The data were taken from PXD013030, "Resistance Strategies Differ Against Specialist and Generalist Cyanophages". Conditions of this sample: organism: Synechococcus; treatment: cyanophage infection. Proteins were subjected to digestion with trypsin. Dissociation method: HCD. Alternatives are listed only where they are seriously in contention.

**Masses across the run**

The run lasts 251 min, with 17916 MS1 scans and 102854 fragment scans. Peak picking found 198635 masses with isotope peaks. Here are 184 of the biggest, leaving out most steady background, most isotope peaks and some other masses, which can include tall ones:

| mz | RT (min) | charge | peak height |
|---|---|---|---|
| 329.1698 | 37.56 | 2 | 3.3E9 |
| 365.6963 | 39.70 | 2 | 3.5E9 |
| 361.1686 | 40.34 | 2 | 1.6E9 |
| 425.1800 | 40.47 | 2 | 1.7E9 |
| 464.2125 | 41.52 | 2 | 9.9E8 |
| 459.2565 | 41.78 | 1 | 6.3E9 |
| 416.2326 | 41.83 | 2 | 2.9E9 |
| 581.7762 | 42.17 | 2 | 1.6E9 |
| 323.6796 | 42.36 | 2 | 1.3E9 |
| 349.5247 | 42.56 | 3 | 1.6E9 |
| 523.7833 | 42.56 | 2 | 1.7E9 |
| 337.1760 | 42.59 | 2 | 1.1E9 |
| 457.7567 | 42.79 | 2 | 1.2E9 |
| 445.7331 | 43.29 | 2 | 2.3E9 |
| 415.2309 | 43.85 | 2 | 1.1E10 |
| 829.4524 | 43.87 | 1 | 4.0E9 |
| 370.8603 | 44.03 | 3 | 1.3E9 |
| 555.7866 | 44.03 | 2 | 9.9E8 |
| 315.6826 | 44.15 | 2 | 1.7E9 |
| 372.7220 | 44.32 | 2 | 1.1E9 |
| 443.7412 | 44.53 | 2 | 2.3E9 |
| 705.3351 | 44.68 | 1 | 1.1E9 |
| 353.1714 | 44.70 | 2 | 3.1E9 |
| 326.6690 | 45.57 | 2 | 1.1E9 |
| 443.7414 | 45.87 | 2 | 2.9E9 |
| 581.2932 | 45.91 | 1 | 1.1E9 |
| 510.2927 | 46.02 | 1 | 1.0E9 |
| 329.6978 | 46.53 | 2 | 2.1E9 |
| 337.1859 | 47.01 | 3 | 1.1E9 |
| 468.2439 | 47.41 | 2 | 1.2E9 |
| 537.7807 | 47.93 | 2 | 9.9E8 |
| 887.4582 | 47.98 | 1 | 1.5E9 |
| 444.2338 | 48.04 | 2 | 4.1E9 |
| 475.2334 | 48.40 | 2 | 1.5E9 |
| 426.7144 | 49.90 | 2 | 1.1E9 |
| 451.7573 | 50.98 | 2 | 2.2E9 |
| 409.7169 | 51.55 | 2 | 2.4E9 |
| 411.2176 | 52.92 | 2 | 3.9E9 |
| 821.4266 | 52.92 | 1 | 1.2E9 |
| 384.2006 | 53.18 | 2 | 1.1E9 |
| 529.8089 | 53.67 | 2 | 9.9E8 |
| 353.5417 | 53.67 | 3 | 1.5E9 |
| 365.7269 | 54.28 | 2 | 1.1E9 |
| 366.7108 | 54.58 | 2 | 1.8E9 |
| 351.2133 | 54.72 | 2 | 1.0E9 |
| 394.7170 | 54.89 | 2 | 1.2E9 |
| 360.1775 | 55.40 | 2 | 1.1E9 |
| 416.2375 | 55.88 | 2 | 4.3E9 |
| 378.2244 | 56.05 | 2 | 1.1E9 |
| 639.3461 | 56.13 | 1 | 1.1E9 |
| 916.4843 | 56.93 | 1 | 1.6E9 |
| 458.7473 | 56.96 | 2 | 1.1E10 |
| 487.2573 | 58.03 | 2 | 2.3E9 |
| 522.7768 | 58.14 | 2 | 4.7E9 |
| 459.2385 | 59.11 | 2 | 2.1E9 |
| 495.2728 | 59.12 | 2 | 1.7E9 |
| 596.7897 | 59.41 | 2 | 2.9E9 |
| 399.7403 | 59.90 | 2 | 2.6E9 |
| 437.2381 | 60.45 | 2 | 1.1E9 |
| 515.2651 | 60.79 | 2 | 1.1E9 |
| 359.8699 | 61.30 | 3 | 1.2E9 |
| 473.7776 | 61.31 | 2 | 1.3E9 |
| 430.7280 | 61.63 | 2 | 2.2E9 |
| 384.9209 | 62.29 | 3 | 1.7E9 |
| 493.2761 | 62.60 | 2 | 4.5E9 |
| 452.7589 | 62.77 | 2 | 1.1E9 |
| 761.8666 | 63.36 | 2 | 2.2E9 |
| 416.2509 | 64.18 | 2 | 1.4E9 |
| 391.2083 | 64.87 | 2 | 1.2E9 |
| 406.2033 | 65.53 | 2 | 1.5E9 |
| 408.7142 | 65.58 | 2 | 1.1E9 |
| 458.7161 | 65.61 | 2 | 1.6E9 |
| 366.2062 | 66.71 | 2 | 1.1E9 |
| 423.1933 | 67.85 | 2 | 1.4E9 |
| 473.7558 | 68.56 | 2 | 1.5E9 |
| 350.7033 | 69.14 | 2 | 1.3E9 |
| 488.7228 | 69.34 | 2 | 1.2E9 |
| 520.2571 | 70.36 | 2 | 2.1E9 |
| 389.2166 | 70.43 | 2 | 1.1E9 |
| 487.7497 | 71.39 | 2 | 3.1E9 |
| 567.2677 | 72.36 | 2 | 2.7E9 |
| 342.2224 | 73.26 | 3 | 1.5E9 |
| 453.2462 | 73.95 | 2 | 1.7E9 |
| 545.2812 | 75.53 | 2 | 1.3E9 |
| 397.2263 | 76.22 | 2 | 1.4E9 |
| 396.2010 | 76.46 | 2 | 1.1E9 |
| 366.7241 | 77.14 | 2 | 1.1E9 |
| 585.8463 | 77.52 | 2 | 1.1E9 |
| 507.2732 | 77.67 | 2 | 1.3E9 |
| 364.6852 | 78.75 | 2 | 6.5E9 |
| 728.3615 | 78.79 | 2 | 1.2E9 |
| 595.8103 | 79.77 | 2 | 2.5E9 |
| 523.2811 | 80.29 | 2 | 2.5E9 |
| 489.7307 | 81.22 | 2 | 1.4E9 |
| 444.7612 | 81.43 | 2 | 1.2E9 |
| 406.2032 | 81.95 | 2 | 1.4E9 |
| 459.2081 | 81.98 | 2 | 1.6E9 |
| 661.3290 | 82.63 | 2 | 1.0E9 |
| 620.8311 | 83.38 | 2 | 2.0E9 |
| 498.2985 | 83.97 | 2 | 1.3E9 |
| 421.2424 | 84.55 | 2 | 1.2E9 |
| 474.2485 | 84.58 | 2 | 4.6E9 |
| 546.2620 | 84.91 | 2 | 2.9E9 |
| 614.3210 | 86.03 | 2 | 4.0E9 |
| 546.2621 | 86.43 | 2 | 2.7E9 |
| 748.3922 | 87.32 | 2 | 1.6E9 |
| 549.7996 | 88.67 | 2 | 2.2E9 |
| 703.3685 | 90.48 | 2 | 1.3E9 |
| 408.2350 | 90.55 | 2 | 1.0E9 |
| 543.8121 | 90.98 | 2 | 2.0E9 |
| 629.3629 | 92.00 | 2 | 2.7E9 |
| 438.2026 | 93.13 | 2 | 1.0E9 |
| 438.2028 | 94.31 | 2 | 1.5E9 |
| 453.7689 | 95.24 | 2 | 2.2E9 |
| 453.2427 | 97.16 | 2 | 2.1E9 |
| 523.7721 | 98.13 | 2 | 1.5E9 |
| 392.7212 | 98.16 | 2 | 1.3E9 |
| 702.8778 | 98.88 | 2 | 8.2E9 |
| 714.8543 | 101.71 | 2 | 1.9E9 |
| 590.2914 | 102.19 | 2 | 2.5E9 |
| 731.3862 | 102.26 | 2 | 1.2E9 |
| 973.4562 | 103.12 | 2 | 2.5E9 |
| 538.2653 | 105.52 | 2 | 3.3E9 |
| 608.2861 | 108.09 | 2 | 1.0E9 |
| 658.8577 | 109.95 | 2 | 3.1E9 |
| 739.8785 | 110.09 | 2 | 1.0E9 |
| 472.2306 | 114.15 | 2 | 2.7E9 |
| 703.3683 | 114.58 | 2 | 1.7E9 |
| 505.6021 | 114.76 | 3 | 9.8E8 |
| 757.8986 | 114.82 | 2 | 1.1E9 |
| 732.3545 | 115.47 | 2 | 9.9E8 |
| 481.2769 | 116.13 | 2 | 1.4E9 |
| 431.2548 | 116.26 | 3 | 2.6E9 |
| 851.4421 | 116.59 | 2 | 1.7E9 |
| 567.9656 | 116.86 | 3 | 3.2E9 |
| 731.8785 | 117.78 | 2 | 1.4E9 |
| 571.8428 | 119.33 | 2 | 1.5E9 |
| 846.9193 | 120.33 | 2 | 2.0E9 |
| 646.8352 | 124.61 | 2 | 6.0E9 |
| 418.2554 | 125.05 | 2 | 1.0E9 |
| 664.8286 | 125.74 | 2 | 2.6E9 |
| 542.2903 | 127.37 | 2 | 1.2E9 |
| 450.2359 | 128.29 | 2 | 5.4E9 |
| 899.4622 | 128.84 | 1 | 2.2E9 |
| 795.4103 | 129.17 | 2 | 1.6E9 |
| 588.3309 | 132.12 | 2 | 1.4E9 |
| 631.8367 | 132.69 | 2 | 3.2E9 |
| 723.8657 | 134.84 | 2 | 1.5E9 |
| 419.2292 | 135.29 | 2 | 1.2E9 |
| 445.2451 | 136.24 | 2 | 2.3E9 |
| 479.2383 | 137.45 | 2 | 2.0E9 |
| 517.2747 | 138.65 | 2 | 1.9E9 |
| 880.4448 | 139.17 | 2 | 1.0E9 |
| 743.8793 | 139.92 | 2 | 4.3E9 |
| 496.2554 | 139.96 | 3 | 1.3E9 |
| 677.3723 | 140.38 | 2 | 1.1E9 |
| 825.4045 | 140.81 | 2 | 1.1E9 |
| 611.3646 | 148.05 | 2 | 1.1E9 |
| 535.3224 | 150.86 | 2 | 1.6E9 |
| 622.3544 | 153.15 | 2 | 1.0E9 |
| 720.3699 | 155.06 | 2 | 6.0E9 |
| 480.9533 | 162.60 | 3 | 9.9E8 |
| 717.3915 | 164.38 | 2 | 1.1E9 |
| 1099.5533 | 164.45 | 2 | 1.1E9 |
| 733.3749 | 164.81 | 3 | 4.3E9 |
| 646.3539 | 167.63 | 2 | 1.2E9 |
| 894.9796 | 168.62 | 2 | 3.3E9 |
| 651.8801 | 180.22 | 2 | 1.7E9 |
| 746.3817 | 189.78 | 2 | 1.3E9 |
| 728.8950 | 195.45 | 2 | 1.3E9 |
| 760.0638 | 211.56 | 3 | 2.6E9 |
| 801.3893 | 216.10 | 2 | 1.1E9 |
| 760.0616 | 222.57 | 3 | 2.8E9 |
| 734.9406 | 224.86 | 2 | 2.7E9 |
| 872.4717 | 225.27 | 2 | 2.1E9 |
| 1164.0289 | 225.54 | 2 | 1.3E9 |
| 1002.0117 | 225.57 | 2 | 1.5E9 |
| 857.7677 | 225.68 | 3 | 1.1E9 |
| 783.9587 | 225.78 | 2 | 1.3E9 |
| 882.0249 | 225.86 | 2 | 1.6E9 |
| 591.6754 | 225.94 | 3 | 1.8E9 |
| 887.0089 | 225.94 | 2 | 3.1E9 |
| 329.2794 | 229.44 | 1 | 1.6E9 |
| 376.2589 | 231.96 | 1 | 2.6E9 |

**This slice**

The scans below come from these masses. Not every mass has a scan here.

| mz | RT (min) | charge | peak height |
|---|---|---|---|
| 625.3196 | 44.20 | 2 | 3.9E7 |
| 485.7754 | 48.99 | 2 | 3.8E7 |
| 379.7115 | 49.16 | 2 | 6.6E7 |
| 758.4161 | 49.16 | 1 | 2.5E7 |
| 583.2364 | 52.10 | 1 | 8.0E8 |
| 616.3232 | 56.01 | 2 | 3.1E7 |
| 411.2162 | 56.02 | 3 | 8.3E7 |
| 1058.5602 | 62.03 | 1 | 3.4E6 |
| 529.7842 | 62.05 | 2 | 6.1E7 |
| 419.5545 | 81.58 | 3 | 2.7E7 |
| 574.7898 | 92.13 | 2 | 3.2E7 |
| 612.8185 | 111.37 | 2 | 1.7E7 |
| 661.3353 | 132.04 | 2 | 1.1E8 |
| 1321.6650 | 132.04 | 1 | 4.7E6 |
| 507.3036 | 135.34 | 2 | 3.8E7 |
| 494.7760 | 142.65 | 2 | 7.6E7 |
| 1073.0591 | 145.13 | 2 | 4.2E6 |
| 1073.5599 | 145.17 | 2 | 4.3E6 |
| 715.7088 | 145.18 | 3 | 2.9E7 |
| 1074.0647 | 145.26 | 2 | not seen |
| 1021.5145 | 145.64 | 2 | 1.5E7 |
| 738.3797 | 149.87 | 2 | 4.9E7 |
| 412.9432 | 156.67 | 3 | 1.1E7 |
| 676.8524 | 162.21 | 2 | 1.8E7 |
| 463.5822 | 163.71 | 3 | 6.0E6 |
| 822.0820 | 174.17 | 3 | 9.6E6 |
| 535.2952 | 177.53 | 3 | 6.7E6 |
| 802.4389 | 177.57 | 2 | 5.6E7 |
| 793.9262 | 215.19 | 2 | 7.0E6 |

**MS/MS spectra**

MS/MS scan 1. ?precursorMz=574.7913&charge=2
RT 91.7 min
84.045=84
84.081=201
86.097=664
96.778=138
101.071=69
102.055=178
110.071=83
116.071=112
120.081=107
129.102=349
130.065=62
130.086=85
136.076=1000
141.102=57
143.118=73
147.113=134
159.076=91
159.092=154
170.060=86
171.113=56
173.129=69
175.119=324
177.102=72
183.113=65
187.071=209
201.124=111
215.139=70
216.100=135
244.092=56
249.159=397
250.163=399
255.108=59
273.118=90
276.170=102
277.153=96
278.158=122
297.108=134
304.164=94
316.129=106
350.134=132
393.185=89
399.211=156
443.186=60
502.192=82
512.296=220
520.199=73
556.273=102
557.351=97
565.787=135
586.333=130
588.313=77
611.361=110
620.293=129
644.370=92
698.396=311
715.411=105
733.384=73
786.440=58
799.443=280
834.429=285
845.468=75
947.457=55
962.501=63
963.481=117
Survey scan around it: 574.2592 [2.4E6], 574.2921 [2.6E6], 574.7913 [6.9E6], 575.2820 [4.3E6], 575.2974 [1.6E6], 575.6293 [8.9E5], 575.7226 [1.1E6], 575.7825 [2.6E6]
What it could be: {"[+42.0106]-SGYTSVISHR": "good, 85%"}
Fragment assignments:
175.12	y1+
399.21	y3+
512.30	y4+
611.36	y5+
698.40	y6+
799.44	y7+
962.50	y8+
187.07	b2+
350.13	b3+
520.20	b5-H2O+
102.06	a1+
159.08	a2+
565.79	precursor-H2O++
173.13	IS-CO internal
183.11	IS-H2O internal
201.12	IS internal
86.10	L/I immonium
110.07	H immonium
136.08	Y immonium

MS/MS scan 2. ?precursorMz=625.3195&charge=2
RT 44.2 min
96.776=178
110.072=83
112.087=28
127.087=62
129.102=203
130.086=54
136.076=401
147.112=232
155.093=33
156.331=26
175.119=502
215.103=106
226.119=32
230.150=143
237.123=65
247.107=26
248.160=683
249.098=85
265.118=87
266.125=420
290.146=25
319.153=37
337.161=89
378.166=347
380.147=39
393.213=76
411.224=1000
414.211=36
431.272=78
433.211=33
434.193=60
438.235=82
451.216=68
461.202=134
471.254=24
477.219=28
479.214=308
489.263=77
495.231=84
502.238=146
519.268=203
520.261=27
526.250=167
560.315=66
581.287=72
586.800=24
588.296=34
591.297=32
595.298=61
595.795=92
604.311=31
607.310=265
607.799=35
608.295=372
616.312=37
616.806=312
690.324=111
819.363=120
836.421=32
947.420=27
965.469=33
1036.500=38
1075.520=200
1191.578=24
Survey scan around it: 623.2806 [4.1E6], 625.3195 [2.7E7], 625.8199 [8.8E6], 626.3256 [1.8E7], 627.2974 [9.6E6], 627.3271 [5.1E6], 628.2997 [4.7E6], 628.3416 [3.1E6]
What it could be: {"[+57.0215]-RAEFEEQKR": "tentative, 55%"}
Fragment assignments:
175.12	y1+
431.27	y3+
560.32	y4+
836.42	y6+
965.47	y7+
1036.50	y8+
414.21	b3+
690.32	b5+
819.36	b6+
947.42	b7+
1075.52	b8+
616.31	precursor-H2O++
616.81	precursor-NH3++
112.09	R-NH3 immonium

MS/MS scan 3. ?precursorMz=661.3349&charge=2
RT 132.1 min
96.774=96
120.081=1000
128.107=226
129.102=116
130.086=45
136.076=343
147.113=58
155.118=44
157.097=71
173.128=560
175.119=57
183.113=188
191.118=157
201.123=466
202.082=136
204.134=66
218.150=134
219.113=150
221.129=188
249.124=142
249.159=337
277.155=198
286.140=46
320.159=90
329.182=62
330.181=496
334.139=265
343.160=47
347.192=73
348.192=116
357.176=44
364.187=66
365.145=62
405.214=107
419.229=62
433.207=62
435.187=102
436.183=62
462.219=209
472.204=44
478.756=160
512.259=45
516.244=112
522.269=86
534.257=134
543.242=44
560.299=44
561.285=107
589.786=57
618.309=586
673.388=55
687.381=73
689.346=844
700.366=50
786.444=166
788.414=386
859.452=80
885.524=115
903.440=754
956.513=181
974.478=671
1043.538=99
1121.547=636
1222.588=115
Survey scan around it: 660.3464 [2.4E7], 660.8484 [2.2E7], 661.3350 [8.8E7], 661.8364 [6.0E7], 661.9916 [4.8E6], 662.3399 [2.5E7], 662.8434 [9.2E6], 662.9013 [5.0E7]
What it could be: {"VTFADVAGVDEAK": "firm, 99%"}
Fragment assignments:
147.11	y1+
218.15	y2+
347.19	y3+
462.22	y4+
561.29	y5+
618.31	y6+
689.35	y7+
788.41	y8+
903.44	y9+
974.48	y10+
1121.55	y11+
1222.59	y12+
201.12	b2+
348.19	b3+
419.23	b4+
534.26	b5+
129.10	y1-H2O+
130.09	y1-NH3+
329.18	y3-H2O+
183.11	b2-H2O+
330.18	b3-H2O+
516.24	b5-H2O+
173.13	a2+
157.10	GV internal
191.12	FA-CO internal
219.11	FA internal
221.13	TF-CO internal
249.12	TF internal
286.14	ADV internal
320.16	TFA internal
334.14	FAD internal
343.16	DVAG internal
357.18	ADVA internal
433.21	FADV internal
435.19	TFAD internal
120.08	F immonium

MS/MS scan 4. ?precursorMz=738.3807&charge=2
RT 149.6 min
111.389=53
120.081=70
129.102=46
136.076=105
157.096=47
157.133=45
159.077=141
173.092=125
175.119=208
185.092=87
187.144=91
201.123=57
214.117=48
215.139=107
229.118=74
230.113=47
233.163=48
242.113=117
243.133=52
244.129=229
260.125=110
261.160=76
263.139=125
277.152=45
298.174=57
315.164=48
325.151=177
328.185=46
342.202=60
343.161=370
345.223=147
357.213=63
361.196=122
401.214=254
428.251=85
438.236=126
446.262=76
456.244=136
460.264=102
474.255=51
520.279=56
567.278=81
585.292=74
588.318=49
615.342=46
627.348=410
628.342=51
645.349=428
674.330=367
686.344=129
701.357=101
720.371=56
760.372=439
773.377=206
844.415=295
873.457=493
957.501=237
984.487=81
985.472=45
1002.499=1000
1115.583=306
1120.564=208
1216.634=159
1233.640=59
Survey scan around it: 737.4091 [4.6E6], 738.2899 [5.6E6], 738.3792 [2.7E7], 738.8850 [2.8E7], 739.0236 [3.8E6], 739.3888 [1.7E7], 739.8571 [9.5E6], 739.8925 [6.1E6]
What it could be: {"TGTTIELDGQVWR": "firm, 99%"}
Fragment assignments:
175.12	y1+
361.20	y2+
460.26	y3+
588.32	y4+
645.35	y5+
760.37	y6+
873.46	y7+
1002.50	y8+
1115.58	y9+
1216.63	y10+
159.08	b2+
260.13	b3+
474.26	b5+
984.49	y8-H2O+
985.47	y8-NH3+
242.11	b3-H2O+
343.16	b4-H2O+
456.24	b5-H2O+
585.29	b6-H2O+
446.26	a5+
187.14	TI-CO internal
201.12	LD-CO internal
215.14	TI internal
229.12	LD internal
243.13	IE internal

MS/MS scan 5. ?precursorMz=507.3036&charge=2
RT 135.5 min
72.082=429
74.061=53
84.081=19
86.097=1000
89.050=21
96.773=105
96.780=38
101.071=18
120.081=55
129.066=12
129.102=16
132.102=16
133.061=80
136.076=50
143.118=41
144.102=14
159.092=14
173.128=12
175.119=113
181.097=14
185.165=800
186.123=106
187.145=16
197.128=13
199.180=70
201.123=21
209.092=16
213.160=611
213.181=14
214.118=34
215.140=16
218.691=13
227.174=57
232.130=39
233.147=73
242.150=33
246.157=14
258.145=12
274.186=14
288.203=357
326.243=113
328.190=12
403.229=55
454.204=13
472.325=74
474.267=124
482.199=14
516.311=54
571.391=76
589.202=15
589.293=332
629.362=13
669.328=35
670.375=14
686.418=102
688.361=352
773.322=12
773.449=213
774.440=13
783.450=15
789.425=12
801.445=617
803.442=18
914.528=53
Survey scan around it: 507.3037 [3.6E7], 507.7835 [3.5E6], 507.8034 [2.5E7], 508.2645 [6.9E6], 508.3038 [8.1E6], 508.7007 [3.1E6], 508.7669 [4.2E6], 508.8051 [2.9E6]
What it could be: {"VLLVDADLR": "firm, 99%"}
Fragment assignments:
175.12	y1+
288.20	y2+
403.23	y3+
474.27	y4+
589.29	y5+
688.36	y6+
801.45	y7+
914.53	y8+
213.16	b2+
326.24	b3+
185.17	a2+
199.18	LL-CO internal
227.17	LL internal
72.08	V immonium
86.10	L/I immonium

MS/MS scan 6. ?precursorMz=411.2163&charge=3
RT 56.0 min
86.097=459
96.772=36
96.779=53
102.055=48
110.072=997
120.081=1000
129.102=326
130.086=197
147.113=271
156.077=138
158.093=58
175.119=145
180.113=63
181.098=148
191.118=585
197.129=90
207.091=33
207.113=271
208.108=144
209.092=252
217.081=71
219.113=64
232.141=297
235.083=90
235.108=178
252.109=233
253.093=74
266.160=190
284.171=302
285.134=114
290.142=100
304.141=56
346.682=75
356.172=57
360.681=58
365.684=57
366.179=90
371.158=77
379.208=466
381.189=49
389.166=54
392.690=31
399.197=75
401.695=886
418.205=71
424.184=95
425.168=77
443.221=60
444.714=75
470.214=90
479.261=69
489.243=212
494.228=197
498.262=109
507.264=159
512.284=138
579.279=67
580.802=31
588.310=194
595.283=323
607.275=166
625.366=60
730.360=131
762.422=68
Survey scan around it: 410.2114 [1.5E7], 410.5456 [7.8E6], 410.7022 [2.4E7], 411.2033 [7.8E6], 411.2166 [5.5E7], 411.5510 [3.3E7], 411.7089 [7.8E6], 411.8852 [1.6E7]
What it could be: {"AFHNHLLDHK": "firm, 99%"}
Fragment assignments:
147.11	y1+
284.17	y2+
399.20	y3+
512.28	y4+
625.37	y5+
762.42	y6+
507.26	y8++
580.80	y9++
219.11	b2+
356.17	b3+
470.21	b4+
607.28	b5+
304.14	b5++
360.68	b6++
129.10	y1-H2O+
130.09	y1-NH3+
266.16	y2-H2O+
381.19	y3-H2O+
498.26	y8-H2O++
191.12	a2+
579.28	a5+
252.11	HN internal
253.09	DH internal
285.13	FH internal
366.18	LDH internal
389.17	HNH internal
479.26	HLLD internal
86.10	L/I immonium
110.07	H immonium
120.08	F immonium

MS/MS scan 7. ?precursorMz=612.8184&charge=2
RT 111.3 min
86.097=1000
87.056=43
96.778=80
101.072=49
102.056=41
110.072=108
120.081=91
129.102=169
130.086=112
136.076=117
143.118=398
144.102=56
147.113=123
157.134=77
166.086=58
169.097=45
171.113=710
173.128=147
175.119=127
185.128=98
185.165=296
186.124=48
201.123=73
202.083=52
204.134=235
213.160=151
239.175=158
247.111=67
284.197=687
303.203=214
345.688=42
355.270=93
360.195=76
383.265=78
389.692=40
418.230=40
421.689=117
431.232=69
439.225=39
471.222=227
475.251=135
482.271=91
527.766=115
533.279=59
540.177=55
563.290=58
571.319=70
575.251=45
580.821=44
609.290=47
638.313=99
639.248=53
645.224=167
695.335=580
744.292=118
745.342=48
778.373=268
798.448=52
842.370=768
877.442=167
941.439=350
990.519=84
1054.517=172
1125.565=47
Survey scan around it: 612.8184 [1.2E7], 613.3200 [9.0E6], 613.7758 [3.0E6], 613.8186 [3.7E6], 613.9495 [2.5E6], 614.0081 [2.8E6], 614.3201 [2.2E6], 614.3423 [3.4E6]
What it could be: {"VALVM[+15.9949]GYGDVGK": "firm, 99%"}
Fragment assignments:
147.11	y1+
204.13	y2+
303.20	y3+
418.23	y4+
475.25	y5+
638.31	y6+
695.34	y7+
842.37	y8+
421.69	y8++
941.44	y9+
471.22	y9++
1054.52	y10+
527.77	y10++
1125.57	y11+
171.11	b2+
284.20	b3+
383.27	b4+
129.10	y1-H2O+
130.09	y1-NH3+
186.12	y2-H2O+
778.37	y8-CH4SO+
389.69	y8-CH4SO++
877.44	y9-CH4SO+
439.23	y9-CH4SO++
990.52	y10-CH4SO+
143.12	a2+
355.27	a4+
580.82	precursor-CH4SO++
157.13	AL-CO internal
185.13	AL internal
185.17	LV-CO internal
213.16	LV internal
247.11	VM[+15.9949] internal
360.20	LVM[+15.9949] internal
431.23	ALVM[+15.9949] internal
86.10	L/I immonium
136.08	Y immonium

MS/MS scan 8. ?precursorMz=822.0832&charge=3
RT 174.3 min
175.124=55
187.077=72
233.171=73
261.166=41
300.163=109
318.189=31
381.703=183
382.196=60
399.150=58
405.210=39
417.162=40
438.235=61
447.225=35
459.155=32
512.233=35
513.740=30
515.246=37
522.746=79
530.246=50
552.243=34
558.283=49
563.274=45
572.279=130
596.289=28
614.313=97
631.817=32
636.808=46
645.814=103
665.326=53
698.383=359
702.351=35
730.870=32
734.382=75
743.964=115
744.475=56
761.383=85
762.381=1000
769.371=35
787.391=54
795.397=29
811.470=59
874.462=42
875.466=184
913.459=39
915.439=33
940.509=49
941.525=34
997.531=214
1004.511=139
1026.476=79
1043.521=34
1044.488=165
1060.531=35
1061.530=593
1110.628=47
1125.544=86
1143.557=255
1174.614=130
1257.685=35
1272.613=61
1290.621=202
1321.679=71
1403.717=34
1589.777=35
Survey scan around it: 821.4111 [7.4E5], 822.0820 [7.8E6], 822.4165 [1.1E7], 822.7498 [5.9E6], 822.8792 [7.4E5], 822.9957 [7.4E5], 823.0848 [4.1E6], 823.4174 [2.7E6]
What it could be: {"ETGEIKEQEVFIGELPLM[+15.9949]TER": "firm, 99%"}
Fragment assignments:
405.21	y3+
552.24	y4+
665.33	y5+
762.38	y6+
875.47	y7+
438.24	y7++
1004.51	y8+
1061.53	y9+
1174.61	y10+
1321.68	y11+
417.16	b4+
530.25	b5+
787.39	b7+
915.44	b8+
1044.49	b9+
522.75	b9++
1143.56	b10+
572.28	b10++
1290.62	b11+
645.81	b11++
1403.72	b12+
702.35	b12++
730.87	b13++
1589.78	b14+
795.40	b14++
698.38	y6-CH4SO+
811.47	y7-CH4SO+
940.51	y8-CH4SO+
997.53	y9-CH4SO+
1043.52	y9-H2O+
1257.69	y11-CH4SO+
399.15	b4-H2O+
512.23	b5-H2O+
769.37	b7-H2O+
1026.48	b9-H2O+
513.74	b9-H2O++
1125.54	b10-H2O+
563.27	b10-H2O++
1272.61	b11-H2O+
636.81	b11-H2O++
447.23	FIGE internal
515.25	KEQE internal

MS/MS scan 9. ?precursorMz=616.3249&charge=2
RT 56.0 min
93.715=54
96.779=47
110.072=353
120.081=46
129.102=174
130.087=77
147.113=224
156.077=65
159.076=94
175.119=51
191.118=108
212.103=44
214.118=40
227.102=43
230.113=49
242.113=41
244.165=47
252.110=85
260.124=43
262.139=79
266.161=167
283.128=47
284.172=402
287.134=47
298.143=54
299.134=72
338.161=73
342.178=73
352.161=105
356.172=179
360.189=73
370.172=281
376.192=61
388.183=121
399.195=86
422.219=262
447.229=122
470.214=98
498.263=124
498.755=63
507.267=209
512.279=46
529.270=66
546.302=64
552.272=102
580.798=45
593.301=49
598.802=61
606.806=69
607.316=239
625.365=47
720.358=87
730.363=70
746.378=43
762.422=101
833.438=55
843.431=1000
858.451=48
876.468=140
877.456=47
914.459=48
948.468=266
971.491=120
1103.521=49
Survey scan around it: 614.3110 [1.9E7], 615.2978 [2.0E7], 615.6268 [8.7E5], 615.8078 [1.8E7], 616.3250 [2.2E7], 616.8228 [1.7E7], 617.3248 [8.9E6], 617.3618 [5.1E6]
Same neutral mass as scan 6, in a different charge state and at about the same time. Shared peaks include that scan's y1+, y2+, y3+, y4+, y5+, y6+, y8++ and y9++.
What it could be: {"AFHNHLLDHK": "good, 90%"}
Fragment assignments:
147.11	y1+
284.17	y2+
399.20	y3+
512.28	y4+
625.37	y5+
762.42	y6+
876.47	y7+
507.27	y8++
580.80	y9++
356.17	b3+
470.21	b4+
720.36	b6+
833.44	b7+
948.47	b8+
129.10	y1-H2O+
130.09	y1-NH3+
266.16	y2-H2O+
858.45	y7-H2O+
498.26	y8-H2O++
498.76	y8-NH3++
338.16	b3-H2O+
191.12	a2+
607.32	precursor-H2O++
252.11	HN internal
110.07	H immonium
120.08	F immonium

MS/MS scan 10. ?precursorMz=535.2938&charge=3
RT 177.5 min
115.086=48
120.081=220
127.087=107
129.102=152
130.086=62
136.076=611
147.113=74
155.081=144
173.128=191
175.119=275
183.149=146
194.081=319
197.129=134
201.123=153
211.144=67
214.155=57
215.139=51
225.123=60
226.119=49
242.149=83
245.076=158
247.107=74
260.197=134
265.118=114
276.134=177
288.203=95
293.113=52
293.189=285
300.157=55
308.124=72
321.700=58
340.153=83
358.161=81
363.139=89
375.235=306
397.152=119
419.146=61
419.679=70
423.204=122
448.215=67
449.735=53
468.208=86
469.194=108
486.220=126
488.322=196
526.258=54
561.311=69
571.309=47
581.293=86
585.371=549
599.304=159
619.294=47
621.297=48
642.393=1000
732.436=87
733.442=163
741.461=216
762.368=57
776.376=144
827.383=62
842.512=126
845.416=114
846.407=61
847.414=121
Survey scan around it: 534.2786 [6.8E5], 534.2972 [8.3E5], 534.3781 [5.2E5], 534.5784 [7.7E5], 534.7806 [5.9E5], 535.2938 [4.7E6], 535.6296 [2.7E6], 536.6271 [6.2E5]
What it could be: {"QLDEIYTVGPISIR": "firm, 99%"}
Fragment assignments:
175.12	y1+
288.20	y2+
375.24	y3+
488.32	y4+
585.37	y5+
293.19	y5++
642.39	y6+
321.70	y6++
741.46	y7+
842.51	y8+
242.15	b2+
486.22	b4+
599.30	b5+
762.37	b6+
225.12	b2-NH3+
340.15	b3-NH3+
468.21	b4-H2O+
469.19	b4-NH3+
581.29	b5-H2O+
214.16	a2+
571.31	a5+
127.09	GP-CO internal
155.08	GP internal
173.13	TV-CO internal
183.15	PI-CO internal
201.12	TV internal
211.14	PI internal
245.08	DE internal
247.11	YT-H2O internal
265.12	YT internal
358.16	LDE internal
136.08	Y immonium

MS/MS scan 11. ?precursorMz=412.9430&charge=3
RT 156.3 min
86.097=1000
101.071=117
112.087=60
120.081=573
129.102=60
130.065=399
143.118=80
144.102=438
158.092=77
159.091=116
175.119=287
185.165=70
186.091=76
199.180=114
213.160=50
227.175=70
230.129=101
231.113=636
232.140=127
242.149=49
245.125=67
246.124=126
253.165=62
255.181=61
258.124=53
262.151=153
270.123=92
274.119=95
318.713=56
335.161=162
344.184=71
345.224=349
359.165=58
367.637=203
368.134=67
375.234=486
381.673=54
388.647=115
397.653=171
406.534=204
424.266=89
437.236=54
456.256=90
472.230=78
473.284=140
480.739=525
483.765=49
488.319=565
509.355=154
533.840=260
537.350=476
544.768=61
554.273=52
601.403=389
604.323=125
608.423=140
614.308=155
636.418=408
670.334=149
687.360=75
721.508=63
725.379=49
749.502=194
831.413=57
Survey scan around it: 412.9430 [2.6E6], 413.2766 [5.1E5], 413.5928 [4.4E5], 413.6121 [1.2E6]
What it could be: {"LRPGIVLLLSR": "tentative, 50%", "LRPGIVLLISR": "tentative, 50%"}
The I/L forms fit the peaks equally well.
Fragment assignments for the first candidate:
175.12	y1+
262.15	y2+
375.23	y3+
488.32	y4+
601.40	y5+
424.27	b4+
537.35	b5+
636.42	b6+
318.71	b6++
749.50	b7+
158.09	y1-NH3+
245.13	y2-NH3+
253.17	b2-NH3+
509.36	a5+
608.42	a6+
721.51	a7+
86.10	L/I immonium
112.09	R-NH3 immonium

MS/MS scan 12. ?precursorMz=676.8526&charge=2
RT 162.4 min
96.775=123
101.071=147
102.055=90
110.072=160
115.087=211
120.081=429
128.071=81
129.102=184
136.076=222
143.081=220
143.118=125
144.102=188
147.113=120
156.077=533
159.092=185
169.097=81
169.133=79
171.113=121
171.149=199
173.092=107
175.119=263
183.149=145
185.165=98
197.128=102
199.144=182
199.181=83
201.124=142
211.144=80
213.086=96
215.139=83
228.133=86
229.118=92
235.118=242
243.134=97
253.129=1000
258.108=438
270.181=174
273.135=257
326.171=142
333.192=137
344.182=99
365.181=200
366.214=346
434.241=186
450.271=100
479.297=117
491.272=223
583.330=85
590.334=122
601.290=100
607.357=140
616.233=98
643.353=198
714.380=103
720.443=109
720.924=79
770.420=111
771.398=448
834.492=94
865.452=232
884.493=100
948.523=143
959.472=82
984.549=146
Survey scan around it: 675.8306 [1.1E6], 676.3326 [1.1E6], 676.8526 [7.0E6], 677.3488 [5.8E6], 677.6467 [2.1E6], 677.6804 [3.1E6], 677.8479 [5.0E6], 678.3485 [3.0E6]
What it could be: {"AADFNNLQILPH": "firm, 99%"}
Fragment assignments:
156.08	y1+
253.13	y2+
366.21	y3+
479.30	y4+
607.36	y5+
720.44	y6+
948.52	y8+
143.08	b2+
258.11	b3+
235.12	y2-H2O+
590.33	y5-NH3+
616.23	b6-NH3+
115.09	a2+
101.07	Q immonium
110.07	H immonium
120.08	F immonium

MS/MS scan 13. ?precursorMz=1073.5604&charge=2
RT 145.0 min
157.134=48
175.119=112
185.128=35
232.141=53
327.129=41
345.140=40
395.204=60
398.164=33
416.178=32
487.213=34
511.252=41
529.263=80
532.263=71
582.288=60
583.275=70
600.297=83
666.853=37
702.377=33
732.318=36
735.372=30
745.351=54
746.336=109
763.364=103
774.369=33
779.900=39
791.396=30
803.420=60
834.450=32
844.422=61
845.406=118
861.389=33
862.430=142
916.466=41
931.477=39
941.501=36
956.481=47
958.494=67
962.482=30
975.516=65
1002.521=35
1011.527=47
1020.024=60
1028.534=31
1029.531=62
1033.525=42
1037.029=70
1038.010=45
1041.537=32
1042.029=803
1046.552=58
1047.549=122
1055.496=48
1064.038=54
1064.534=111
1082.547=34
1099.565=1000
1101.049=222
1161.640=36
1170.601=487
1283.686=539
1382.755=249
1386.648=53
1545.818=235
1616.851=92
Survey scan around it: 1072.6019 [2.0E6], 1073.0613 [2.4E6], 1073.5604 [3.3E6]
What it could be: {"AIENTAYVLAPAQTGLHYGR isolated at M+1": "firm, 99%"}
Fragment assignments:
175.12	y1+
232.14	y2+
395.20	y3+
532.26	y4+
803.42	y7+
931.48	y8+
1002.52	y9+
1099.57	y10+
1170.60	y11+
1283.69	y12+
1382.76	y13+
1545.82	y14+
1616.85	y15+
185.13	b2+
529.26	b5+
600.30	b6+
763.36	b7+
862.43	b8+
975.52	b9+
1046.55	b10+
1082.55	y10-NH3+
511.25	b5-H2O+
582.29	b6-H2O+
583.28	b6-NH3+
745.35	b7-H2O+
746.34	b7-NH3+
844.42	b8-H2O+
845.41	b8-NH3+
958.49	b9-NH3+
1028.53	b10-H2O+
1029.53	b10-NH3+
157.13	a2+
735.37	a7+
327.13	ENT-H2O internal
345.14	ENT internal
416.18	ENTA internal
1047.55	b10+ isotope

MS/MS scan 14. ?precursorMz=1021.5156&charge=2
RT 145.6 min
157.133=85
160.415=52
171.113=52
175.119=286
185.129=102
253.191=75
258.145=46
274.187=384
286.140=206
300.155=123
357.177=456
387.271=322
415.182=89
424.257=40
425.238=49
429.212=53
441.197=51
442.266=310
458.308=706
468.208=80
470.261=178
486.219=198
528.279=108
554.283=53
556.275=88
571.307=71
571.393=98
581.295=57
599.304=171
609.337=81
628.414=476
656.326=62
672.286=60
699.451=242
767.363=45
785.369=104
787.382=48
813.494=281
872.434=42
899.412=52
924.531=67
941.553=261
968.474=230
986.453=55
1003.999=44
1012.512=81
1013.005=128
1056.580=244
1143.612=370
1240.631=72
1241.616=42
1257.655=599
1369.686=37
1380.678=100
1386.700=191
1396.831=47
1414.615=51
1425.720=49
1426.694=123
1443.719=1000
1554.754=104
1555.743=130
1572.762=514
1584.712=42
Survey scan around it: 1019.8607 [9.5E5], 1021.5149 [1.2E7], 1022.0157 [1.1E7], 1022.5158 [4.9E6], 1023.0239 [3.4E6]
What it could be: no confident match

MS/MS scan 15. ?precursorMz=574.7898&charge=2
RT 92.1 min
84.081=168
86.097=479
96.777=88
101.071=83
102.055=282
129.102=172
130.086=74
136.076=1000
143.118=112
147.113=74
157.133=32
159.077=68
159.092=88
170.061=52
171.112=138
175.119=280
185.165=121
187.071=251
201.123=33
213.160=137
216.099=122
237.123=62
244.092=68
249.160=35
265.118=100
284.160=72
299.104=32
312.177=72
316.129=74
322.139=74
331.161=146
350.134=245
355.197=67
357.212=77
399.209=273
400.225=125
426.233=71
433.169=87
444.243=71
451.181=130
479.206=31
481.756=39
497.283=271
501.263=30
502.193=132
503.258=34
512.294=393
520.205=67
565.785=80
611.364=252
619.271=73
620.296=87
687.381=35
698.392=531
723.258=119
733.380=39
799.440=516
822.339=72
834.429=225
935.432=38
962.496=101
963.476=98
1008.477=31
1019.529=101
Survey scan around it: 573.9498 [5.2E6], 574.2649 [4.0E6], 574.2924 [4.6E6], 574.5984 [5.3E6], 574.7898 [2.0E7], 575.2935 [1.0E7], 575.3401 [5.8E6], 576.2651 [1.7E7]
Same precursor as scan 1 and at about the same time. Recurring here: scan 1's b3+, y1+, y3+, y4+, y5+, y6+, y7+ and y8+.
What it could be: {"[+42.0106]-SGYTSVISHR": "good, 90%"}
Fragment assignments:
175.12	y1+
312.18	y2+
399.21	y3+
512.29	y4+
611.36	y5+
698.39	y6+
799.44	y7+
400.23	y7++
962.50	y8+
481.76	y8++
1019.53	y9+
187.07	b2+
350.13	b3+
451.18	b4+
501.26	y9-H2O++
433.17	b4-H2O+
520.21	b5-H2O+
619.27	b6-H2O+
102.06	a1+
159.08	a2+
322.14	a3+
565.79	precursor-H2O++
185.17	VI-CO internal
201.12	IS internal
213.16	VI internal
237.12	YT-CO internal
265.12	YT internal
86.10	L/I immonium
136.08	Y immonium

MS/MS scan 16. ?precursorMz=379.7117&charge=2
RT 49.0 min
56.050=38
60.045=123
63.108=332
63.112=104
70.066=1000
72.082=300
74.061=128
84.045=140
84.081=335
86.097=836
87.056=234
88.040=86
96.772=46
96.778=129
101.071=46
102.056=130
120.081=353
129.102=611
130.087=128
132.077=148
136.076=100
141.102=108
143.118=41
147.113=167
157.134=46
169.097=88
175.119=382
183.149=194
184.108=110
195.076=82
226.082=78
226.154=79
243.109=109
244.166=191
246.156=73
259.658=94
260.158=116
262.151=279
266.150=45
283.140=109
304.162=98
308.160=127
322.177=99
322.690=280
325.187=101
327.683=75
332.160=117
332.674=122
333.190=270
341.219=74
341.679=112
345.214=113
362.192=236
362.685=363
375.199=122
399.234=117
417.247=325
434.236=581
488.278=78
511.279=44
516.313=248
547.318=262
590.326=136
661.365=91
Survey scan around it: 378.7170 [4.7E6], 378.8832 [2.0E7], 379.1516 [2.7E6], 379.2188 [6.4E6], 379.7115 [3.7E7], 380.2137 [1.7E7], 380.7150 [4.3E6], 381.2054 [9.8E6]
What it could be: {"NPITASR": "good, 95%"}
Fragment assignments:
175.12	y1+
262.15	y2+
333.19	y3+
434.24	y4+
547.32	y5+
322.69	y6++
325.19	b3+
195.08	b2-NH3+
308.16	b3-NH3+
87.06	a1+
184.11	a2+
60.05	S immonium
70.07	P immonium
74.06	T immonium
86.10	L/I immonium

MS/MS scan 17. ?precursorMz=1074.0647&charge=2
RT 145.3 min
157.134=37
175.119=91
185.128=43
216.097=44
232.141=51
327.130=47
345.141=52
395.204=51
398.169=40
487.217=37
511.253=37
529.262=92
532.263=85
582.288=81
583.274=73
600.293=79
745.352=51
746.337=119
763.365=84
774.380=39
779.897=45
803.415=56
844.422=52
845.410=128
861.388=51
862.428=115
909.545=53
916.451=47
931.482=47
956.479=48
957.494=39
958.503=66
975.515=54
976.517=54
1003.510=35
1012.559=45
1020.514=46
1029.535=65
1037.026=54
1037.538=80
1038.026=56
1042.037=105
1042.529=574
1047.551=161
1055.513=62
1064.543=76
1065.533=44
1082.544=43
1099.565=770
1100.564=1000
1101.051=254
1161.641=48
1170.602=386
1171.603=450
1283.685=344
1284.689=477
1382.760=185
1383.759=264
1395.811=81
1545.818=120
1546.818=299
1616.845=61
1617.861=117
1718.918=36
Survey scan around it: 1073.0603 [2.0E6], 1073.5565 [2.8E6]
What it could be: {"AIENTAYVLAPAQTGLHYGR isolated at M+2": "firm, 99%"}
Fragment assignments:
175.12	y1+
232.14	y2+
395.20	y3+
532.26	y4+
803.42	y7+
931.48	y8+
1099.57	y10+
1170.60	y11+
1283.69	y12+
1382.76	y13+
1545.82	y14+
1616.85	y15+
1037.54	y19++
185.13	b2+
529.26	b5+
600.29	b6+
763.37	b7+
862.43	b8+
975.52	b9+
957.49	b18++
1082.54	y10-NH3+
511.25	b5-H2O+
582.29	b6-H2O+
583.27	b6-NH3+
745.35	b7-H2O+
746.34	b7-NH3+
844.42	b8-H2O+
845.41	b8-NH3+
1029.54	b10-NH3+
157.13	a2+
1064.54	precursor-NH3++
216.10	NT internal
327.13	ENT-H2O internal
345.14	ENT internal
976.52	b9+ isotope
1100.56	y10+ isotope
1171.60	y11+ isotope
1284.69	y12+ isotope
1383.76	y13+ isotope
1546.82	y14+ isotope
1617.86	y15+ isotope

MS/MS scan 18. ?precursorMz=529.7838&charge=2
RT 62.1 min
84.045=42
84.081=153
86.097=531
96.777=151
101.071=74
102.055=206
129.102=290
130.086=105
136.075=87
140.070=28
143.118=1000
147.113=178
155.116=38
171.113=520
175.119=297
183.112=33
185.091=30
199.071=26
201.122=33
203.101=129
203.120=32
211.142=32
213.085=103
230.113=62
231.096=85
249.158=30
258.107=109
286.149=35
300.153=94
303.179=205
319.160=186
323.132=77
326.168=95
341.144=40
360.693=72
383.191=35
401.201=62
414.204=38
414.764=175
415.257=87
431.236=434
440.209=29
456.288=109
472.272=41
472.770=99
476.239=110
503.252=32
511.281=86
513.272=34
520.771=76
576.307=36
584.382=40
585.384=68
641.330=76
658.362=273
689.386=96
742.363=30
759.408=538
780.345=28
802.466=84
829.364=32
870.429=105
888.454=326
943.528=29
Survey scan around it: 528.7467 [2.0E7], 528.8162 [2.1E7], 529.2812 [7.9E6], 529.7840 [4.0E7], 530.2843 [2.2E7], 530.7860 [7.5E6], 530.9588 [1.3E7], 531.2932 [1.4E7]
What it could be: {"GLETQVQQR": "good, 85%"}
Fragment assignments:
175.12	y1+
303.18	y2+
431.24	y3+
658.36	y5+
759.41	y6+
888.45	y7+
171.11	b2+
300.15	b3+
401.20	b4+
286.15	y2-NH3+
414.20	y3-NH3+
513.27	y4-NH3+
641.33	y5-NH3+
383.19	b4-H2O+
143.12	a2+
520.77	precursor-H2O++
203.10	ET-CO internal
213.09	ET-H2O internal
230.11	TQ internal
231.10	ET internal
84.05	E-H2O immonium
86.10	L/I immonium
101.07	Q immonium
102.06	E immonium

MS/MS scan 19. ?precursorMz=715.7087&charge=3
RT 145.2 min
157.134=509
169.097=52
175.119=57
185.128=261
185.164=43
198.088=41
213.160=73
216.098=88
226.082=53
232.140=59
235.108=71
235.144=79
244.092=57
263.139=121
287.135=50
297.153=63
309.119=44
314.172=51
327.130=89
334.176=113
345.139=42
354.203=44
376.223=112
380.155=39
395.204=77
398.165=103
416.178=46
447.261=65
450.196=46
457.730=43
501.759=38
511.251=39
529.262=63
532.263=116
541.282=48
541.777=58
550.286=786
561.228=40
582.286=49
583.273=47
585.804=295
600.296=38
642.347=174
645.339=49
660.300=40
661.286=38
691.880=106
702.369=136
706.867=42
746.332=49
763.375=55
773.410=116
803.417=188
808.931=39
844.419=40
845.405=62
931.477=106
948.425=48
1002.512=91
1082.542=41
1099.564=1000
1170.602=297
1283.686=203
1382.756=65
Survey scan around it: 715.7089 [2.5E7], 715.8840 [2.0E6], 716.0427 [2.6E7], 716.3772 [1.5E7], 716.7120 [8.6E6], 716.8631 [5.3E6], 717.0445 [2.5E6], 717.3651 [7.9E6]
What it could be: {"AIENTAYVLAPAQTGLHYGR": "firm, 99%"}
Fragment assignments:
175.12	y1+
232.14	y2+
395.20	y3+
532.26	y4+
702.37	y6+
803.42	y7+
931.48	y8+
1002.51	y9+
501.76	y9++
1099.56	y10+
550.29	y10++
1170.60	y11+
585.80	y11++
1283.69	y12+
642.35	y12++
1382.76	y13+
691.88	y13++
773.41	y14++
808.93	y15++
185.13	b2+
314.17	b3+
529.26	b5+
600.30	b6+
457.73	y8-NH3++
1082.54	y10-NH3+
541.28	y10-H2O++
541.78	y10-NH3++
511.25	b5-H2O+
582.29	b6-H2O+
583.27	b6-NH3+
746.33	b7-NH3+
844.42	b8-H2O+
845.41	b8-NH3+
157.13	a2+
169.10	AP internal
185.16	VL-CO internal
198.09	NT-H2O internal
213.16	VL internal
216.10	NT internal
226.08	EN-H2O internal
235.11	AY internal
235.14	YV-CO internal
244.09	EN internal
263.14	YV internal
287.14	NTA internal
297.15	PAQ internal
327.13	ENT-H2O internal
334.18	AYV internal
345.14	ENT internal
376.22	YVL internal
416.18	ENTA internal
447.26	AYVL internal
450.20	NTAY internal

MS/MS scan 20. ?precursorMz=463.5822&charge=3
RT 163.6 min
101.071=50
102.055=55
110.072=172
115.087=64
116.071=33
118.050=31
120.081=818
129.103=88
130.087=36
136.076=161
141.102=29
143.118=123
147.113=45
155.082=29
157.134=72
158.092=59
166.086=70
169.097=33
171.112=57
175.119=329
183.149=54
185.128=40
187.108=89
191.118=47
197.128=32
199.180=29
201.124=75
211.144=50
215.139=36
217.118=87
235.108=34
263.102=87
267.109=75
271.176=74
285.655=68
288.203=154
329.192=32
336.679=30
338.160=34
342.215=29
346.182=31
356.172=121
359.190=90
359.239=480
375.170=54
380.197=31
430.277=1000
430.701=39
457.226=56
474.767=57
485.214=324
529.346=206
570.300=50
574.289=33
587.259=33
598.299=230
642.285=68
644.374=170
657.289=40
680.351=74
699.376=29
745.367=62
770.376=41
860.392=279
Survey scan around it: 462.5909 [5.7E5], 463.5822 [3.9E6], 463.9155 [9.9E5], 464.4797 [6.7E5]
What it could be: {"AFHEIFDVAALR": "firm, 99%"}
Fragment assignments:
175.12	y1+
288.20	y2+
359.24	y3+
430.28	y4+
529.35	y5+
644.37	y6+
356.17	b3+
485.21	b4+
598.30	b5+
745.37	b6+
860.39	b7+
430.70	b7++
158.09	y1-NH3+
271.18	y2-NH3+
342.22	y3-NH3+
338.16	b3-H2O+
191.12	a2+
570.30	a5+
143.12	VA-CO internal
157.13	AL-CO internal
171.11	VA internal
185.13	AL internal
235.11	FD-CO internal
263.10	FD internal
267.11	HE internal
102.06	E immonium
110.07	H immonium
120.08	F immonium

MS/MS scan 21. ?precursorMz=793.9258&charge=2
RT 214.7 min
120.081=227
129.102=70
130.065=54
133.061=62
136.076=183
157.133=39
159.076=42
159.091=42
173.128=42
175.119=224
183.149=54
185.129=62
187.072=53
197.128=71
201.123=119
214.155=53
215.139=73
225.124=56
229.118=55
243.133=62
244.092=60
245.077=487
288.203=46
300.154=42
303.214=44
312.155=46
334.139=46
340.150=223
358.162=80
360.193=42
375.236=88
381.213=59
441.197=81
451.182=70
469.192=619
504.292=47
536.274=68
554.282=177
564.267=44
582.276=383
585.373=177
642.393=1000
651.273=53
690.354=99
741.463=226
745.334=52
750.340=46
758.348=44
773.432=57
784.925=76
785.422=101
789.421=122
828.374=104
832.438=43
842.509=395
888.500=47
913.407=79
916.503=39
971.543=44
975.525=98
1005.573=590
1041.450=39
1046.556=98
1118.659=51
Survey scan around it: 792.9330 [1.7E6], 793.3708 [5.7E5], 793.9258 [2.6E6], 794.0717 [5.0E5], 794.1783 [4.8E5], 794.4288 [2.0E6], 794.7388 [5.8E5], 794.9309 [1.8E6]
Against scan 10, this peptide measures about 17.02 Da lighter. Recurring here: scan 10's y1+, y2+, y3+, y5+, y6+, y7+ and y8+. Moved by the same mass: scan 10's b2+ to 225.12, b4+ to 469.19, b5+ to 582.28, b6+ to 745.33.
What it could be: {"[-17.0265]-QLDEIYTVGPISIR": "firm, 99%"}
Fragment assignments:
175.12	y1+
288.20	y2+
375.24	y3+
585.37	y5+
642.39	y6+
741.46	y7+
842.51	y8+
1005.57	y9+
1118.66	y10+
225.12	b2+
340.15	b3+
469.19	b4+
582.28	b5+
745.33	b6+
451.18	b4-H2O+
564.27	b5-H2O+
828.37	b7-H2O+
197.13	a2+
312.16	a3+
441.20	a4+
554.28	a5+
784.93	precursor-H2O++
173.13	TV-CO internal
201.12	TV internal
215.14	EI-CO internal
229.12	LD internal
243.13	EI internal
245.08	DE internal
358.16	LDE internal
136.08	Y immonium
785.42	precursor-H2O++ isotope

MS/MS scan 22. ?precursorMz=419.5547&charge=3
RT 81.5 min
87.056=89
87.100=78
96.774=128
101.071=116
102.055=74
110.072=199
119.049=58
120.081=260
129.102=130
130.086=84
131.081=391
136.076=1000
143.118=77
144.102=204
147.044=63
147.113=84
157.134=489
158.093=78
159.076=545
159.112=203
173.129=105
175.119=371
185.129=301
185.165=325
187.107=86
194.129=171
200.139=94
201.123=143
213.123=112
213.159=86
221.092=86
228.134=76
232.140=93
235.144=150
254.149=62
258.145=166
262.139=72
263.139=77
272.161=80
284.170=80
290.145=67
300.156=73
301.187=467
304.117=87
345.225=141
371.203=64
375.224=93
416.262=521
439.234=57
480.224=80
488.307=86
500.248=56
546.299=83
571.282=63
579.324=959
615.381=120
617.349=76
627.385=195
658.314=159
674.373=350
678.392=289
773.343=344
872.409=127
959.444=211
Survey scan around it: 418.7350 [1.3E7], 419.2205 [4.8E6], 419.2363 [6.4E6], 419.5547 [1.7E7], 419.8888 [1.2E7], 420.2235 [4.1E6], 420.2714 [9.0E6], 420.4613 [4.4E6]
What it could be: {"IALSVDSAESHK": "firm, 99%"}
Fragment assignments:
147.11	y1+
284.17	y2+
371.20	y3+
500.25	y4+
571.28	y5+
658.31	y6+
773.34	y7+
872.41	y8+
959.44	y9+
480.22	y9++
185.13	b2+
129.10	y1-H2O+
130.09	y1-NH3+
157.13	a2+
102.06	E immonium
110.07	H immonium

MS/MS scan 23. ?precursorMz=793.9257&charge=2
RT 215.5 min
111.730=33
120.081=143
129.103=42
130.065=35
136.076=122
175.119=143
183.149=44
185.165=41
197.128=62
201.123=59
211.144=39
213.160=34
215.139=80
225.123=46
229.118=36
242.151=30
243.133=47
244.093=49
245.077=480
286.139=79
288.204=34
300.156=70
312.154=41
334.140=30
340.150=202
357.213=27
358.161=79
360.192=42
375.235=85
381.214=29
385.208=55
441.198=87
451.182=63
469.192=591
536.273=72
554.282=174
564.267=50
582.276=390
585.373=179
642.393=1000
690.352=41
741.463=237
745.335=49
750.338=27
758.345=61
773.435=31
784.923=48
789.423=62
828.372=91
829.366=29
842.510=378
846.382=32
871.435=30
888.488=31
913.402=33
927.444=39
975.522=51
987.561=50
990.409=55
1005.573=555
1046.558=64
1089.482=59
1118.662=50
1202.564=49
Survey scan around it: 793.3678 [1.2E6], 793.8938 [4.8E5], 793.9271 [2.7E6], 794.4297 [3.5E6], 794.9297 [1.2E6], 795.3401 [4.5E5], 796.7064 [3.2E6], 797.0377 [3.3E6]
The same precursor as scan 21. Shared peaks include that scan's y2+, y3+, y5+, y6+, y7+, y8+, y9+ and y10+.
What it could be: {"[-17.0265]-QLDEIYTVGPISIR": "firm, 99%"}
Fragment assignments:
175.12	y1+
288.20	y2+
375.24	y3+
585.37	y5+
642.39	y6+
741.46	y7+
842.51	y8+
1005.57	y9+
1118.66	y10+
225.12	b2+
340.15	b3+
469.19	b4+
582.28	b5+
745.34	b6+
846.38	b7+
987.56	y9-H2O+
451.18	b4-H2O+
564.27	b5-H2O+
828.37	b7-H2O+
829.37	b7-NH3+
927.44	b8-H2O+
197.13	a2+
312.15	a3+
441.20	a4+
554.28	a5+
784.92	precursor-H2O++
183.15	PI-CO internal
201.12	TV internal
211.14	PI internal
215.14	EI-CO internal
229.12	LD internal
243.13	EI internal
245.08	DE internal
358.16	LDE internal
136.08	Y immonium

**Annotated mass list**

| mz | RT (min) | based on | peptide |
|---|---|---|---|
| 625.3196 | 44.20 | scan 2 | [+57.0215]-RAEFEEQKR (uncertain) |
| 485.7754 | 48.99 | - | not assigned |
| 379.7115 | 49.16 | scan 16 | NPITASR |
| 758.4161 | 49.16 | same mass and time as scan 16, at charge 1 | NPITASR |
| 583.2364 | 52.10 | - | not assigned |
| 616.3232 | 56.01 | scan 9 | AFHNHLLDHK |
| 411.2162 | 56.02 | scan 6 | AFHNHLLDHK |
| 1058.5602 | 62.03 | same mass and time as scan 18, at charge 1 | GLETQVQQR |
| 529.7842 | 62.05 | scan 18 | GLETQVQQR |
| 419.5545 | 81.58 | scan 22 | IALSVDSAESHK |
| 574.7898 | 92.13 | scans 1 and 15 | [+42.0106]-SGYTSVISHR |
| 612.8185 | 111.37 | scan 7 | VALVM[+15.9949]GYGDVGK |
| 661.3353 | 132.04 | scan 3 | VTFADVAGVDEAK |
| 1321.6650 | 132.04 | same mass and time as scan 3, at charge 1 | VTFADVAGVDEAK |
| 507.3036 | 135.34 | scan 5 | VLLVDADLR |
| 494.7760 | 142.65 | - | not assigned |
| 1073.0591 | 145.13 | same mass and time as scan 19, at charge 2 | AIENTAYVLAPAQTGLHYGR |
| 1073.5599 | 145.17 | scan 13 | AIENTAYVLAPAQTGLHYGR isolated at M+1 |
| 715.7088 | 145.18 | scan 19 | AIENTAYVLAPAQTGLHYGR |
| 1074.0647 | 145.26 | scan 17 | AIENTAYVLAPAQTGLHYGR isolated at M+2 |
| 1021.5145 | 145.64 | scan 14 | not assigned |
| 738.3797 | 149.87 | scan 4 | TGTTIELDGQVWR |
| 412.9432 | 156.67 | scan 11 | LRPGIVLLLSR (I or L uncertain) |
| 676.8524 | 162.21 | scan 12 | AADFNNLQILPH |
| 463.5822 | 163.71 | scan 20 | AFHEIFDVAALR |
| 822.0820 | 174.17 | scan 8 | ETGEIKEQEVFIGELPLM[+15.9949]TER |
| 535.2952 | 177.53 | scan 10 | QLDEIYTVGPISIR |
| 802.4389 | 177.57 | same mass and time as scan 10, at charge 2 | QLDEIYTVGPISIR |
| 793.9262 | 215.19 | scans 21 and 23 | [-17.0265]-QLDEIYTVGPISIR |